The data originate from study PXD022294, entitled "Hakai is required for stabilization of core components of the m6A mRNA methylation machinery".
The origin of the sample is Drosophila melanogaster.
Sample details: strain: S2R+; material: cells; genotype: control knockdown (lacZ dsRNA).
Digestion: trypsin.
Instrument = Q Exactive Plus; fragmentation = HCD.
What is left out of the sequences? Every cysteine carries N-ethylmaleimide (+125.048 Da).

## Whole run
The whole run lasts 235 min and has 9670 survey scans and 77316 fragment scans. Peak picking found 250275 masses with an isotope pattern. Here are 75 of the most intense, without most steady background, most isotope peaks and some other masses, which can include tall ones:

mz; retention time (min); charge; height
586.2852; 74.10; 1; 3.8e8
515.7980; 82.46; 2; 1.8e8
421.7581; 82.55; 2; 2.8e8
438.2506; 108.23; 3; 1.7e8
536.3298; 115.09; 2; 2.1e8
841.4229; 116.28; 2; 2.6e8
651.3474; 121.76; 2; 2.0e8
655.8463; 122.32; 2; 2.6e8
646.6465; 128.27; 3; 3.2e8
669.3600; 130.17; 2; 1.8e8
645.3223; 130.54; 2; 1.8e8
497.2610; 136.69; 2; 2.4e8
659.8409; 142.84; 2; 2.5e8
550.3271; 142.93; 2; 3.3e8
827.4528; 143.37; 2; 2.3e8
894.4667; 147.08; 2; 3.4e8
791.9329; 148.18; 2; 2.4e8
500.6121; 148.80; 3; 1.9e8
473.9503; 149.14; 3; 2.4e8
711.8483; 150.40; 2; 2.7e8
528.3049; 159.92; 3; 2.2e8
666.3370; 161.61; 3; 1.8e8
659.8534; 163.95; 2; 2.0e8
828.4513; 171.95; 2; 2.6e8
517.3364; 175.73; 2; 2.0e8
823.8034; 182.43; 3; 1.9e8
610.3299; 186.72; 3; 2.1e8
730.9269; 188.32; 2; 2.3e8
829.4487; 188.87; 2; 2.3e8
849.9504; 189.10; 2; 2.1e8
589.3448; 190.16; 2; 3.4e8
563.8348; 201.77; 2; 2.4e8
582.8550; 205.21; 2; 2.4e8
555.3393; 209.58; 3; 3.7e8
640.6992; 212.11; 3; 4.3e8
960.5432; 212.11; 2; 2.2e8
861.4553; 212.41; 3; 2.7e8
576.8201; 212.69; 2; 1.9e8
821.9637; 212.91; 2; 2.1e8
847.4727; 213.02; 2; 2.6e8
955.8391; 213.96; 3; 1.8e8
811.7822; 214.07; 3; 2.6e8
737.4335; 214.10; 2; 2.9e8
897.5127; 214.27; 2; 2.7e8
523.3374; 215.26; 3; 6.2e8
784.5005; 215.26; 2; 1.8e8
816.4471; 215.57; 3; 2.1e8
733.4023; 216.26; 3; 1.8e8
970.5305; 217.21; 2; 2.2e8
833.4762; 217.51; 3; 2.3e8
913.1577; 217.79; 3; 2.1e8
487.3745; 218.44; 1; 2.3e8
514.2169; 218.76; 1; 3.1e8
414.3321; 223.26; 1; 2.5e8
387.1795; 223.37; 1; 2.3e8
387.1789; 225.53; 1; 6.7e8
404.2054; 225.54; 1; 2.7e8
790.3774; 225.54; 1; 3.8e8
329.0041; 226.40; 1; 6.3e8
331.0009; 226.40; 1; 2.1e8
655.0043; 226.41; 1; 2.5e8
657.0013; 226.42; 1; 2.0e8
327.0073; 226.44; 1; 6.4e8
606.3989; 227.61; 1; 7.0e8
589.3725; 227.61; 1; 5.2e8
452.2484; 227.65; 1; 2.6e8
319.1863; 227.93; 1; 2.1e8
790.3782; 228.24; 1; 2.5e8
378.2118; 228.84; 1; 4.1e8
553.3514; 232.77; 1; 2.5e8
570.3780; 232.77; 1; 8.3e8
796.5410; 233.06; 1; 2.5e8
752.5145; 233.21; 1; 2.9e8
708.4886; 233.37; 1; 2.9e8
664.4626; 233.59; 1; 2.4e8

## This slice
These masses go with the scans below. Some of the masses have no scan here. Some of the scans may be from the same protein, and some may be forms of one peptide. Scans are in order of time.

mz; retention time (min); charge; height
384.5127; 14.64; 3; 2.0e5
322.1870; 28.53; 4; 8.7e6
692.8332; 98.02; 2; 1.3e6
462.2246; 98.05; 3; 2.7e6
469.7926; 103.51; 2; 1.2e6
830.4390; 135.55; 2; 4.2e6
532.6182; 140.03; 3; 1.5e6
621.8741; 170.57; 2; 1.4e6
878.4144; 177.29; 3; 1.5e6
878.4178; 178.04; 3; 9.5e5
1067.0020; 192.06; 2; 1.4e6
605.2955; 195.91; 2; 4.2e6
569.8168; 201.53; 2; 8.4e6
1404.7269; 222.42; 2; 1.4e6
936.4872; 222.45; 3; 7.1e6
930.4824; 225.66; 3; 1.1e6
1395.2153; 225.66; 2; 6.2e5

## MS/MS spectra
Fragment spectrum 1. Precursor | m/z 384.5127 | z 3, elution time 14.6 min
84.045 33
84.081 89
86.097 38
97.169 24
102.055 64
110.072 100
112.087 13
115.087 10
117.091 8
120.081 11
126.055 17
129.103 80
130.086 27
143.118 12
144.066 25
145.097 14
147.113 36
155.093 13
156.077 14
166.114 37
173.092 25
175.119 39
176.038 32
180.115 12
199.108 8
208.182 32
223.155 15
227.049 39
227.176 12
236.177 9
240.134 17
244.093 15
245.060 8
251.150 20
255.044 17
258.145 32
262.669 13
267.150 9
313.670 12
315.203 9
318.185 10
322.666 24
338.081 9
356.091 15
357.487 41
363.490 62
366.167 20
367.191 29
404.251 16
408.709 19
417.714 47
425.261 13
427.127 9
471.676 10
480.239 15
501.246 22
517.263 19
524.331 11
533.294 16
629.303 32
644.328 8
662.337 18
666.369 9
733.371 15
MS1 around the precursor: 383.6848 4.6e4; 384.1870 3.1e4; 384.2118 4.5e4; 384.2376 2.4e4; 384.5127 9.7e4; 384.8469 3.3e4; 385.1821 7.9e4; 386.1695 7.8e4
Interpretation: unassigned

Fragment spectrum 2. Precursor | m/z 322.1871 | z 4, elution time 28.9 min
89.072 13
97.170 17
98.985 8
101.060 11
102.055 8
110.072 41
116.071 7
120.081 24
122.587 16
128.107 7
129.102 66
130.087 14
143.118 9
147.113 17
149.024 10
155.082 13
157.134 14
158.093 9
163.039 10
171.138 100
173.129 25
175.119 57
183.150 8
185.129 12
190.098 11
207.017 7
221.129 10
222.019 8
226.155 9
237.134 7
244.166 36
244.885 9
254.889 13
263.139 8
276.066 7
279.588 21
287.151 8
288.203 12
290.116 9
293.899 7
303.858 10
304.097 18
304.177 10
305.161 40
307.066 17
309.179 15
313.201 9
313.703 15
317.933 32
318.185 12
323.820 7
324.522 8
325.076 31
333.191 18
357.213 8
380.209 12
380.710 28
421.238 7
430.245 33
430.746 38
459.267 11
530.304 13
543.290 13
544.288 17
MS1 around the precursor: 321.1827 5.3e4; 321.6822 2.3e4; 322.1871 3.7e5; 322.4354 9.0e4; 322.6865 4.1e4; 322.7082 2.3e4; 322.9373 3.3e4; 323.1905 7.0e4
Interpretation: none found

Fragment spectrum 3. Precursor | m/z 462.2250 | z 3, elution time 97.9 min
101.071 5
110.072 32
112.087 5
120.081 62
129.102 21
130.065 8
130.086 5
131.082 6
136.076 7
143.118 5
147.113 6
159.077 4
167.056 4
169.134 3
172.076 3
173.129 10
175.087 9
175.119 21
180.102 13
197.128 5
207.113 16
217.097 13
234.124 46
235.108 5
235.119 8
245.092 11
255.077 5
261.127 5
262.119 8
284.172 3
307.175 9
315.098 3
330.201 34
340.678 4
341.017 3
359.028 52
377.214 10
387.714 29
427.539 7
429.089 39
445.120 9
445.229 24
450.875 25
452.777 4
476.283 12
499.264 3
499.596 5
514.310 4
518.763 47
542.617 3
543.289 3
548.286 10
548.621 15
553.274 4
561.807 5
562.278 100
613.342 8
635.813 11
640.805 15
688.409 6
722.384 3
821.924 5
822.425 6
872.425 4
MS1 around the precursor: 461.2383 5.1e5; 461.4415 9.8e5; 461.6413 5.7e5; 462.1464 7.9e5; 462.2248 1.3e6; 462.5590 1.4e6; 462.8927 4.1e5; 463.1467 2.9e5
Interpretation: NFSFDDQSIRR (99%)
Fragment ions:
101.071	Q immonium
112.087	R-NH3 immonium
120.081	F immonium
175.119	y1+
207.113	int FS-CO
217.097	int FS-H2O
234.124	a2+
235.108	int FS
245.092	b2-NH3+
262.119	b2+
330.201	y5++
387.714	y6++
445.229	y7++
514.310	y4-NH3+
518.763	y8++
553.274	y9-H2O++
562.278	y9++
635.813	y10++
872.425	y7-NH3+

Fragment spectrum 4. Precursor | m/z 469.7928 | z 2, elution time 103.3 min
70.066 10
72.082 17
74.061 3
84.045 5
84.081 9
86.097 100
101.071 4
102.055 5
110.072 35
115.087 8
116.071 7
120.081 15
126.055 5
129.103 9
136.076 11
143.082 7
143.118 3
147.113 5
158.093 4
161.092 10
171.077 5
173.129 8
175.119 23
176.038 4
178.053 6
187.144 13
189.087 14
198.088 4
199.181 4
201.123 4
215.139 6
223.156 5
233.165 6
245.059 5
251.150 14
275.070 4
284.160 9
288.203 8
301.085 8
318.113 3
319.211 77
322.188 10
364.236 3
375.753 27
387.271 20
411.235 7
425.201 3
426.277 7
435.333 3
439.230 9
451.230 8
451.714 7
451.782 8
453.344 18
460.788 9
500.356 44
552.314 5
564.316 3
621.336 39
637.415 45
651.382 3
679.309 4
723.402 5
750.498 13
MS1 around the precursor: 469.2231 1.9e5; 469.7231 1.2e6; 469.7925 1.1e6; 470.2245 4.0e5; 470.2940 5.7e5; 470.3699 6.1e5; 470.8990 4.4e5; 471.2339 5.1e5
Interpretation: TIVTHVLR (90%)
Fragment ions:
72.082	V immonium
74.061	a1+
86.097	L/I immonium
110.072	H immonium
158.093	y1-NH3+
175.119	y1+
187.144	a2+
215.139	b2+
288.203	y2+
387.271	y3+
460.788	p-H2O++
552.314	b5+
651.382	b6+

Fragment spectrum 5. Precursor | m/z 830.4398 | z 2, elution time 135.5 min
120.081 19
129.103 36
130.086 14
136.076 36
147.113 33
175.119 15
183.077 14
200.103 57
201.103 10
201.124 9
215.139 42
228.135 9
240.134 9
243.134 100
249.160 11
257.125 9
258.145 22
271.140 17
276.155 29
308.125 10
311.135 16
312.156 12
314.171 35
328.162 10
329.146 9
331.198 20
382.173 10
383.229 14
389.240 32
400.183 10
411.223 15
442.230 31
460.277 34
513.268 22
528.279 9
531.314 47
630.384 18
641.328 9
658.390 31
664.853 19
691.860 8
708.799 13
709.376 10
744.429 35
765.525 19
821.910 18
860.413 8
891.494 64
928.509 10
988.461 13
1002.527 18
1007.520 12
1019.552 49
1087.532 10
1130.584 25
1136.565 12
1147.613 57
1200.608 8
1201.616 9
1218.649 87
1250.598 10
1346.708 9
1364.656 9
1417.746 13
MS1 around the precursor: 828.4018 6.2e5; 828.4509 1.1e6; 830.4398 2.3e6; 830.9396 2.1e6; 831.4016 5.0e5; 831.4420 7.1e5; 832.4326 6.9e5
Interpretation: LEAQAQQFNVAALEK (99%)
Fragment ions:
120.081	F immonium
129.103	y1-H2O+
130.086	y1-NH3+
147.113	y1+
200.103	int AQ
215.139	a2+
243.134	b2+
257.125	int QQ
258.145	y2-H2O+
271.140	int AQA
276.155	y2+
311.135	int EAQ-H2O
314.171	b3+
328.162	int QAQ
329.146	int EAQ
389.240	y3+
400.183	int EAQA
442.230	b4+
460.277	y4+
513.268	b5+
531.314	y5+
630.384	y6+
641.328	b6+
664.853	y12-H2O++
709.376	y13++
744.429	y7+
891.494	y8+
1002.527	y9-NH3+
1019.552	y9+
1130.584	y10-NH3+
1147.613	y10+
1200.608	b11+
1201.616	y11-NH3+
1218.649	y11+
1346.708	y12+
1417.746	y13+

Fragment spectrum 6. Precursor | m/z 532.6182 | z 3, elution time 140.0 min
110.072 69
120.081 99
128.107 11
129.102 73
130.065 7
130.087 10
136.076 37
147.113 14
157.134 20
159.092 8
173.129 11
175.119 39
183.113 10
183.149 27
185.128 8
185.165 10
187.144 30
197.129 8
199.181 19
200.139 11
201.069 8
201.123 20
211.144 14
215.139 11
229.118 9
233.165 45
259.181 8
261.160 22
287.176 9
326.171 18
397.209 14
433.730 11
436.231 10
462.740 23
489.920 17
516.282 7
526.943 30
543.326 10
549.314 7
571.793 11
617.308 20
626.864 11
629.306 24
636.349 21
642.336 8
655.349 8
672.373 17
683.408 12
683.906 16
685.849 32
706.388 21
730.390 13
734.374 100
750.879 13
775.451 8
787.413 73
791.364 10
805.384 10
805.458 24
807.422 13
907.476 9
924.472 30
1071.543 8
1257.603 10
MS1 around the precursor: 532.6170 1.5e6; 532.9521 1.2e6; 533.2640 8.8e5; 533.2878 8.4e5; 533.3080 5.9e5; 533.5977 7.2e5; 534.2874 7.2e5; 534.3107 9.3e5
Interpretation: KPLDAFHGICLTR (99%)
Fragment ions:
110.072	H immonium
120.081	F immonium
175.119	y1+
183.149	int PL-CO
187.144	int LT-CO
197.129	int LT-H2O
201.123	int LD-CO
211.144	int PL
215.139	int LT
229.118	int LD
326.171	int PLD
397.209	int PLDA
433.730	b8++
462.740	y7++
489.920	y12+++
526.943	p-NH3+++
571.793	y9++
617.308	y4+
629.306	y10++
655.349	b6-NH3+
672.373	b6+
685.849	y11++
730.390	y5+
734.374	y12++
787.413	y6+
924.472	y7+
1071.543	y8+
1257.603	y10+

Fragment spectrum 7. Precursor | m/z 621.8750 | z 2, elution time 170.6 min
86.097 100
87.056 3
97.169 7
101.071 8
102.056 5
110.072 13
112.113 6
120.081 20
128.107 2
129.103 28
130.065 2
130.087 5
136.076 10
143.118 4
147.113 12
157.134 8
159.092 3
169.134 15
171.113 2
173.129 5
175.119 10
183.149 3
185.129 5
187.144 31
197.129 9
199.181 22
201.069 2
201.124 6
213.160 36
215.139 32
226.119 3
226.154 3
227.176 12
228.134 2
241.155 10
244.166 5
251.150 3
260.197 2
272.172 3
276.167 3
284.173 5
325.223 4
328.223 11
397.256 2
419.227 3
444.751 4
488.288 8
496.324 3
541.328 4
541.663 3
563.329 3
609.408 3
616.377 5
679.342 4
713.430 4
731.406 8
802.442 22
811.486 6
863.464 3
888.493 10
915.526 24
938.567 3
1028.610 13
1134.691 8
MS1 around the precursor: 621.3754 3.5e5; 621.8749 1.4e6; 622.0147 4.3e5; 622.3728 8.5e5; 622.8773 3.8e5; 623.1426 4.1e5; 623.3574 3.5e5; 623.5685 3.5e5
Interpretation: TLILADNLLTR (99%)
Fragment ions:
86.097	L/I immonium
87.056	N immonium
157.134	int LA-CO
175.119	y1+
185.129	int LA
187.144	a2+
197.129	b2-H2O+
199.181	int LI-CO
215.139	b2+
227.176	int LI
228.134	int NL
276.167	y2+
328.223	b3+
616.377	y5+
731.406	y6+
802.442	y7+
915.526	y8+
1028.610	y9+

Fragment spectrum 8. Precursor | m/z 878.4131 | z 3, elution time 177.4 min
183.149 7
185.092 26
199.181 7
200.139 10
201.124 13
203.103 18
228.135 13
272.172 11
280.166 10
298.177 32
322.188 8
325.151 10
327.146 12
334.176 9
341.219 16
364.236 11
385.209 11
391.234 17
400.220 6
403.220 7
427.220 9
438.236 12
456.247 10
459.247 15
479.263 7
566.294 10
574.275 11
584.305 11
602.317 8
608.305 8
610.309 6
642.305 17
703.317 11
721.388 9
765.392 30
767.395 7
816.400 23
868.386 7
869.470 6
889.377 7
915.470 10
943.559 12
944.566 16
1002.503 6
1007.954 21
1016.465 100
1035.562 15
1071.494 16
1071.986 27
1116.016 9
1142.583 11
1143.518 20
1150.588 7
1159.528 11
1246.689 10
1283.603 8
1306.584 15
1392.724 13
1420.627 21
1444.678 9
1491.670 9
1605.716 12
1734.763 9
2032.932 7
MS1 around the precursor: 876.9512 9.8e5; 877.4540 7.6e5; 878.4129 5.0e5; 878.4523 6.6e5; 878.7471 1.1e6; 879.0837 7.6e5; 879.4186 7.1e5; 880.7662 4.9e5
Interpretation: TTLSAQPSIENANYCVLEDHFR (99%)
Fragment ions:
185.092	b2-H2O+
201.124	int LS
203.103	b2+
298.177	b3-H2O+
322.188	y2+
385.209	b4-H2O+
400.220	int LSAQ
403.220	b4+
427.220	int PSIE
456.247	b5-H2O+
459.247	y3+
574.275	y4+
584.305	b6-H2O+
602.317	b6+
703.317	y5+
816.400	y6+
915.470	y7+
1007.954	y16-NH3++
1016.465	y16++
1071.494	y17-H2O++
1071.986	y17-NH3++
1116.016	y18++
1143.518	y8+
1159.528	y19++
1306.584	y9+
1420.627	y10+
1491.670	y11+
1605.716	y12+
1734.763	y13+

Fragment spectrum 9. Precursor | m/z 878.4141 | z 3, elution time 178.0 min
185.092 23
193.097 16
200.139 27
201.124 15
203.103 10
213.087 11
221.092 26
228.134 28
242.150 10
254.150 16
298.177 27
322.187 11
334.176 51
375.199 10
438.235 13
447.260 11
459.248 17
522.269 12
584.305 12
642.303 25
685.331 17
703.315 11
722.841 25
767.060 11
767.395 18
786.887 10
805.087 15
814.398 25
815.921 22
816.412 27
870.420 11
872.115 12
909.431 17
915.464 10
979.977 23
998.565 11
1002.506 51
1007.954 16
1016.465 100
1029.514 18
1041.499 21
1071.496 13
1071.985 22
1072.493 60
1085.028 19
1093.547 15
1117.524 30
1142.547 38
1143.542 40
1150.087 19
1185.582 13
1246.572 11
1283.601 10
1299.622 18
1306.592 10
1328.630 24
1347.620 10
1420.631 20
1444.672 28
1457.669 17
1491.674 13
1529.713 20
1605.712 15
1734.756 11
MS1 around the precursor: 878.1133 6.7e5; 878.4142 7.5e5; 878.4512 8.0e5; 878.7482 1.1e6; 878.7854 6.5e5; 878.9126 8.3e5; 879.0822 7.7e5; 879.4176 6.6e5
The same precursor as scan 8. Shared peaks include scan 8's y6+, y7+, y9+, y10+, y11+, y12+, y13+ and y16++.
Interpretation: TTLSAQPSIENANYCVLEDHFR (99%)
Fragment ions:
185.092	b2-H2O+
203.103	b2+
298.177	b3-H2O+
322.187	y2+
459.248	y3+
584.305	b6-H2O+
703.315	y5+
816.412	y6+
915.464	y7+
1007.954	y16-NH3++
1016.465	y16++
1071.496	y17-H2O++
1071.985	y17-NH3++
1306.592	y9+
1420.631	y10+
1491.674	y11+
1605.712	y12+
1734.756	y13+
Probable second peptide in the scan: NITENIYDEIDYVR (2+), giving b2+ 228.134, y7+ 909.431, y8+ 1072.493, y9+ 1185.582, y10+ 1299.622, y12+ 1529.713

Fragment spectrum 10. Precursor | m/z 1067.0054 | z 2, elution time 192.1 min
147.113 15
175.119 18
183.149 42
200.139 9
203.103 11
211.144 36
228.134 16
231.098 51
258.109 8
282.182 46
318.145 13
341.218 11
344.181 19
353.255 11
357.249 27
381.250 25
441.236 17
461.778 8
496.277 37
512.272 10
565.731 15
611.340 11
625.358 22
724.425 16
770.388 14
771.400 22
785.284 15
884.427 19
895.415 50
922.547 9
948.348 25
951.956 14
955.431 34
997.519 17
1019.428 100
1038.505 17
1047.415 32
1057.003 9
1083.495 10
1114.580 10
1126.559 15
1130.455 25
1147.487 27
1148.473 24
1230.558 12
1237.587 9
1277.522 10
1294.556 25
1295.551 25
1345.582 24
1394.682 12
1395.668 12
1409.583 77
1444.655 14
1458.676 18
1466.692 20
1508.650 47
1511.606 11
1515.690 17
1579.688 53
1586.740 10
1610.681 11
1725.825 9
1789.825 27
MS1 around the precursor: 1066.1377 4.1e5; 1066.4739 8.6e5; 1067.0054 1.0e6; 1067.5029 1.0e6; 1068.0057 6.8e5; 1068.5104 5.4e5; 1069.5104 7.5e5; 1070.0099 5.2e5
Interpretation: TELPIAVDFQPAM[Oxidation]EATCR (99%)
Fragment ions:
175.119	y1+
183.149	int LP-CO
203.103	a2+
211.144	int LP
231.098	b2+
282.182	int PIA
344.181	b3+
381.250	int PIAV
441.236	b4+
496.277	int PIAVD
565.731	y9-NH3++
625.358	b6+
724.425	b7+
895.415	y15++
951.956	y16++
955.431	y8-CH4SO+
1019.428	y8+
1083.495	y9-CH4SO+
1114.580	b10+
1130.455	y9-NH3+
1147.487	y9+
1230.558	y10-CH4SO+
1277.522	y10-NH3+
1294.556	y10+
1295.551	y10+ M+1
1345.582	y11-CH4SO+
1409.583	y11+
1444.655	y12-CH4SO+
1508.650	y12+
1515.690	y13-CH4SO+
1579.688	y13+
1725.825	y15-CH4SO+
1789.825	y15+

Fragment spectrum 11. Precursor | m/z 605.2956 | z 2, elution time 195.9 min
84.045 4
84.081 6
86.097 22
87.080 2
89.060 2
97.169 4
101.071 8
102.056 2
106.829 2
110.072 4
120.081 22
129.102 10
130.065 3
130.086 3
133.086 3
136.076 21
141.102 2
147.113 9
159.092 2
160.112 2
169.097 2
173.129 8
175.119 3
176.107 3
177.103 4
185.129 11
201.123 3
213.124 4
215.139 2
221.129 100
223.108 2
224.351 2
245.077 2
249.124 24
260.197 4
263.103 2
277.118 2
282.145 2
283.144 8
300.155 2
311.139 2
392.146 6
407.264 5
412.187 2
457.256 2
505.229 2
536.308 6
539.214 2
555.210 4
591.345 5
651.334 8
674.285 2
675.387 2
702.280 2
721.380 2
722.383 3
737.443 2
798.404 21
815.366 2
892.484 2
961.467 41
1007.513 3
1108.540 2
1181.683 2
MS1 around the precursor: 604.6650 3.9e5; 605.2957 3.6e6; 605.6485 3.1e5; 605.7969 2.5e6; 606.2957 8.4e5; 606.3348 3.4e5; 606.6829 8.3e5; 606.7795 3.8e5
Interpretation: TFYFDEFLK (99%)
Fragment ions:
84.045	E-H2O immonium
84.081	K-NH3 immonium
86.097	L/I immonium
102.056	E immonium
120.081	F immonium
129.102	y1-H2O+
130.086	y1-NH3+
136.076	Y immonium
147.113	y1+
221.129	a2+
245.077	int DE
249.124	b2+
260.197	y2+
263.103	int FD
277.118	int EF
283.144	int FY-CO
311.139	int FY
392.146	int FDE
407.264	y3+
412.187	b3+
505.229	int DEFL
536.308	y4+
539.214	int FDEF
555.210	int YFDE
651.334	y5+
674.285	b5+
798.404	y6+
961.467	y7+
1108.540	y8+

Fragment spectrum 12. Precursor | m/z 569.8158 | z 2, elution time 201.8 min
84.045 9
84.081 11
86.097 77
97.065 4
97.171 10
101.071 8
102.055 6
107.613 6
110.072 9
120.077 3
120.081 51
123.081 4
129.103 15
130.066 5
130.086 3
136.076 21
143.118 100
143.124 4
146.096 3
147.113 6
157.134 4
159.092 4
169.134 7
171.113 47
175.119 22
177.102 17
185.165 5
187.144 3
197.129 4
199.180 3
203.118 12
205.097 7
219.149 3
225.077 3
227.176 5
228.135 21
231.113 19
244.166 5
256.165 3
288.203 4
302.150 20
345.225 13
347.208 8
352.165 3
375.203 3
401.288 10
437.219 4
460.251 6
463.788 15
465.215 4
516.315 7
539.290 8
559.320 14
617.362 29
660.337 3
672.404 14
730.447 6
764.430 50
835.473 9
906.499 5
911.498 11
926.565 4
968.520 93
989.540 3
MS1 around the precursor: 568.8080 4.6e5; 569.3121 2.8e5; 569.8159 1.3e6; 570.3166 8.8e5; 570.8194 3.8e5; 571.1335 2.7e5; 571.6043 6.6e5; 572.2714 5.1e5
Interpretation: AVGFFTDLLR (99%)
Fragment ions:
86.097	L/I immonium
120.081	F immonium
143.118	a2+
171.113	b2+
175.119	y1+
177.102	int GF-CO
199.180	int LL-CO
205.097	int GF
227.176	int LL
228.135	b3+
288.203	y2+
347.208	a4+
352.165	int GFF
375.203	b4+
401.288	y3+
516.315	y4+
617.362	y5+
764.430	y6+
911.498	y7+
968.520	y8+

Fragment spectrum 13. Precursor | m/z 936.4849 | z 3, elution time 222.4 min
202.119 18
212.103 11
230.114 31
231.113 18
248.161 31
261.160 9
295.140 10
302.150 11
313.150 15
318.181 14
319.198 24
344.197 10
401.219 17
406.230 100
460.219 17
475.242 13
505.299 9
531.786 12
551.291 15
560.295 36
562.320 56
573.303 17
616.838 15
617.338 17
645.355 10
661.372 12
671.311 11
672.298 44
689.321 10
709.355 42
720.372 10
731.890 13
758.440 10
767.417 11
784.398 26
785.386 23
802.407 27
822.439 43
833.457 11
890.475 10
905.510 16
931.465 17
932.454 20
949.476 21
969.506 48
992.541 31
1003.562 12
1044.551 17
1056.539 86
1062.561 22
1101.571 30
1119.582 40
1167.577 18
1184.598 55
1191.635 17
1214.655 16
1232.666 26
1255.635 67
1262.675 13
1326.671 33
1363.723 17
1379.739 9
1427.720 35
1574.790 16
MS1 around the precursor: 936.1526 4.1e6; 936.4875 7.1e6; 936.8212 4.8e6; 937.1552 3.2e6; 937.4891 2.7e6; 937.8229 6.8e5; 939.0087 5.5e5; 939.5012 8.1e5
Interpretation: QTPTNFIFLGLFTAAQSFLM[Oxidation]GVSATK with an M+1 precursor (99%)
Fragment ions:
202.119	a2+
212.103	b2-H2O+
230.114	b2+
248.161	y2+
261.160	int FI
295.140	int PTN-H2O
313.150	int PTN
318.181	int FLG
319.198	y3+
406.230	y4+
460.219	int PTNF
505.299	y5+
562.320	y6+
573.303	int PTNFI
645.355	y7-CH4SO+
671.311	b6-H2O+
672.298	b6-NH3+
689.321	b6+
709.355	y7+
720.372	int PTNFIF
758.440	y8-CH4SO+
784.398	b7-H2O+
785.386	b7-NH3+
802.407	b7+
822.439	y8+
905.510	y9-CH4SO+
931.465	b8-H2O+
932.454	b8-NH3+
949.476	b8+
969.506	y9+
992.541	y10-CH4SO+
1044.551	b9-H2O+
1056.539	y10+
1062.561	b9+
1101.571	b10-H2O+
1119.582	b10+
1167.577	y11-NH3+
1184.598	y11+
1191.635	y12-CH4SO+
1214.655	b11-H2O+
1232.666	b11+
1255.635	y12+
1262.675	y13-CH4SO+
1326.671	y13+
1363.723	y14-CH4SO+
1379.739	b12+
1427.720	y14+
1574.790	y15+

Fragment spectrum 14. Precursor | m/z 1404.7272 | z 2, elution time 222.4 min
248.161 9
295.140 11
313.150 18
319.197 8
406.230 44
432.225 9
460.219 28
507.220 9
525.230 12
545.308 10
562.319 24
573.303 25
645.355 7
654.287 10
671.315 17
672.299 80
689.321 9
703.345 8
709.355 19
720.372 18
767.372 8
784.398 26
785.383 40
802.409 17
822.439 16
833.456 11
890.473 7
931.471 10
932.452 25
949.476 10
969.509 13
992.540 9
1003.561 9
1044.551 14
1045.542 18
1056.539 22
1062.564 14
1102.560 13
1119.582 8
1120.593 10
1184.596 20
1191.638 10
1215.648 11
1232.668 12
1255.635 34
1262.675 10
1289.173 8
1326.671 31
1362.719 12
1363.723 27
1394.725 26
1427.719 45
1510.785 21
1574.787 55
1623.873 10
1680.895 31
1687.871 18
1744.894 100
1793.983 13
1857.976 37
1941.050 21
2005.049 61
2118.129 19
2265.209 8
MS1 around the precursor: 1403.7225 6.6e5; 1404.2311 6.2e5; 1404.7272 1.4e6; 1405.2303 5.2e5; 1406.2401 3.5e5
Interpretation: QTPTNFIFLGLFTAAQSFLM[Oxidation]GVSATK with an M+2 precursor (99%)
Fragment ions:
248.161	y2+
295.140	int PTN-H2O
313.150	int PTN
319.197	y3+
406.230	y4+
460.219	int PTNF
525.230	b5-NH3+
562.319	y6+
573.303	int PTNFI
645.355	y7-CH4SO+
671.315	b6-H2O+
672.299	b6-NH3+
689.321	b6+
709.355	y7+
720.372	int PTNFIF
784.398	b7-H2O+
785.383	b7-NH3+
802.409	b7+
822.439	y8+
931.471	b8-H2O+
932.452	b8-NH3+
949.476	b8+
969.509	y9+
992.540	y10-CH4SO+
1044.551	b9-H2O+
1045.542	b9-NH3+
1056.539	y10+
1062.564	b9+
1102.560	b10-NH3+
1119.582	b10+
1120.593	y11-CH4SO+
1184.596	y11+
1191.638	y12-CH4SO+
1215.648	b11-NH3+
1232.668	b11+
1255.635	y12+
1262.675	y13-CH4SO+
1289.173	y24++
1326.671	y13+
1362.719	b12-NH3+
1363.723	y14-CH4SO+
1394.725	p-H2O++
1427.719	y14+
1510.785	y15-CH4SO+
1574.787	y15+
1623.873	y16-CH4SO+
1680.895	y17-CH4SO+
1687.871	y16+
1744.894	y17+
1793.983	y18-CH4SO+
1857.976	y18+
1941.050	y19-CH4SO+
2005.049	y19+
2118.129	y20+
2265.209	y21+

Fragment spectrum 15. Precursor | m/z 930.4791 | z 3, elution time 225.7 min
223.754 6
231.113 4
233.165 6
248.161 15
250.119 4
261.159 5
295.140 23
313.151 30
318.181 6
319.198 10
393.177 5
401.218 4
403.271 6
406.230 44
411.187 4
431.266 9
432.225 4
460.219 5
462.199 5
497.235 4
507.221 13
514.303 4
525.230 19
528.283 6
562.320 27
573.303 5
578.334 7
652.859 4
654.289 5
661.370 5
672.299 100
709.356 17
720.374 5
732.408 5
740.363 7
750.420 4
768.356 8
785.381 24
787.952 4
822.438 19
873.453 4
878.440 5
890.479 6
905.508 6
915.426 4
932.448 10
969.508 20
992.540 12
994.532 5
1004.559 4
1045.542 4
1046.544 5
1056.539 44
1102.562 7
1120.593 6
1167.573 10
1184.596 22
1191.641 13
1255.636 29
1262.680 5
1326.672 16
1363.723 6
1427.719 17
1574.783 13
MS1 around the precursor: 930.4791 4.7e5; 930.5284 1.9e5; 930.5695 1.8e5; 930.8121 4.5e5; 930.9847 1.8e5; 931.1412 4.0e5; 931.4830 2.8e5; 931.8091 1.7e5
Interpretation: [Gln->pyro-Glu]-QTPTNFIFLGLFTAAQSFLM[Oxidation]GVSATK (99%)
Fragment ions:
233.165	int FI-CO
248.161	y2+
261.159	int FI
295.140	int PTN-H2O
313.151	int PTN
318.181	int FLG
319.198	y3+
393.177	b4-H2O+
406.230	y4+
411.187	b4+
431.266	int IFLG
460.219	int PTNF
497.235	a5+
507.221	b5-H2O+
525.230	b5+
562.320	y6+
573.303	int PTNFI
654.289	b6-H2O+
672.299	b6+
709.356	y7+
720.374	int PTNFIF
768.356	b7-NH3+
785.381	b7+
822.438	y8+
905.508	y9-CH4SO+
915.426	b8-NH3+
932.448	b8+
969.508	y9+
992.540	y10-CH4SO+
1045.542	b9+
1046.544	b9+ M+1
1056.539	y10+
1102.562	b10+
1120.593	y11-CH4SO+
1167.573	y11-NH3+
1184.596	y11+
1191.641	y12-CH4SO+
1255.636	y12+
1262.680	y13-CH4SO+
1326.672	y13+
1363.723	y14-CH4SO+
1427.719	y14+
1574.783	y15+

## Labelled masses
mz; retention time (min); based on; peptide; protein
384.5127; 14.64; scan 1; unknown; -
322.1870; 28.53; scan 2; unknown; -
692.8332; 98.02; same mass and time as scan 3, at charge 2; NFSFDDQSIRR; Nmda1
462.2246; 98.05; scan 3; NFSFDDQSIRR; Nmda1
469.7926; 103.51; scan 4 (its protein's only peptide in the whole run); TIVTHVLR; GABA-B-R1 (rests on one peptide)
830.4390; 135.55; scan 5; LEAQAQQFNVAALEK; SIDL
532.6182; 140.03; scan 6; KPLDAFHGICLTR; SIDL
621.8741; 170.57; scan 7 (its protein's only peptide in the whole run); TLILADNLLTR; Lrrk (rests on one peptide)
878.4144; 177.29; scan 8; TTLSAQPSIENANYCVLEDHFR; SIDL
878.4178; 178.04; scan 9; TTLSAQPSIENANYCVLEDHFR; SIDL
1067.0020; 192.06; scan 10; TELPIAVDFQPAM[Oxidation]EATCR; SIDL
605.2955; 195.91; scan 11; TFYFDEFLK; SIDL
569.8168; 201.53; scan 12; AVGFFTDLLR; SIDL
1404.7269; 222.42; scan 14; QTPTNFIFLGLFTAAQSFLM[Oxidation]GVSATK with an M+2 precursor; Nmda1
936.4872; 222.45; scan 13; QTPTNFIFLGLFTAAQSFLM[Oxidation]GVSATK with an M+1 precursor; Nmda1
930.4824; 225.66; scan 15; [Gln->pyro-Glu]-QTPTNFIFLGLFTAAQSFLM[Oxidation]GVSATK; Nmda1
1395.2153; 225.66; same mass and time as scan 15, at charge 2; [Gln->pyro-Glu]-QTPTNFIFLGLFTAAQSFLM[Oxidation]GVSATK; Nmda1

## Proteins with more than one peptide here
- Scans 3, 13, 14 and 15: 2 peptides of GH11283p (Nmda1, Q7JRM9). These scans cover residues 101-111 and 175-200 of its 324 residues.
- Scans 5, 6, 8, 9, 10, 11 and 12: 6 peptides of Trafficking protein particle complex subunit 10 (SIDL, Q9VFB7). These scans cover residues 47-61, 261-273, 500-509, 559-567, 574-595 and 890-907 of its 1145 residues.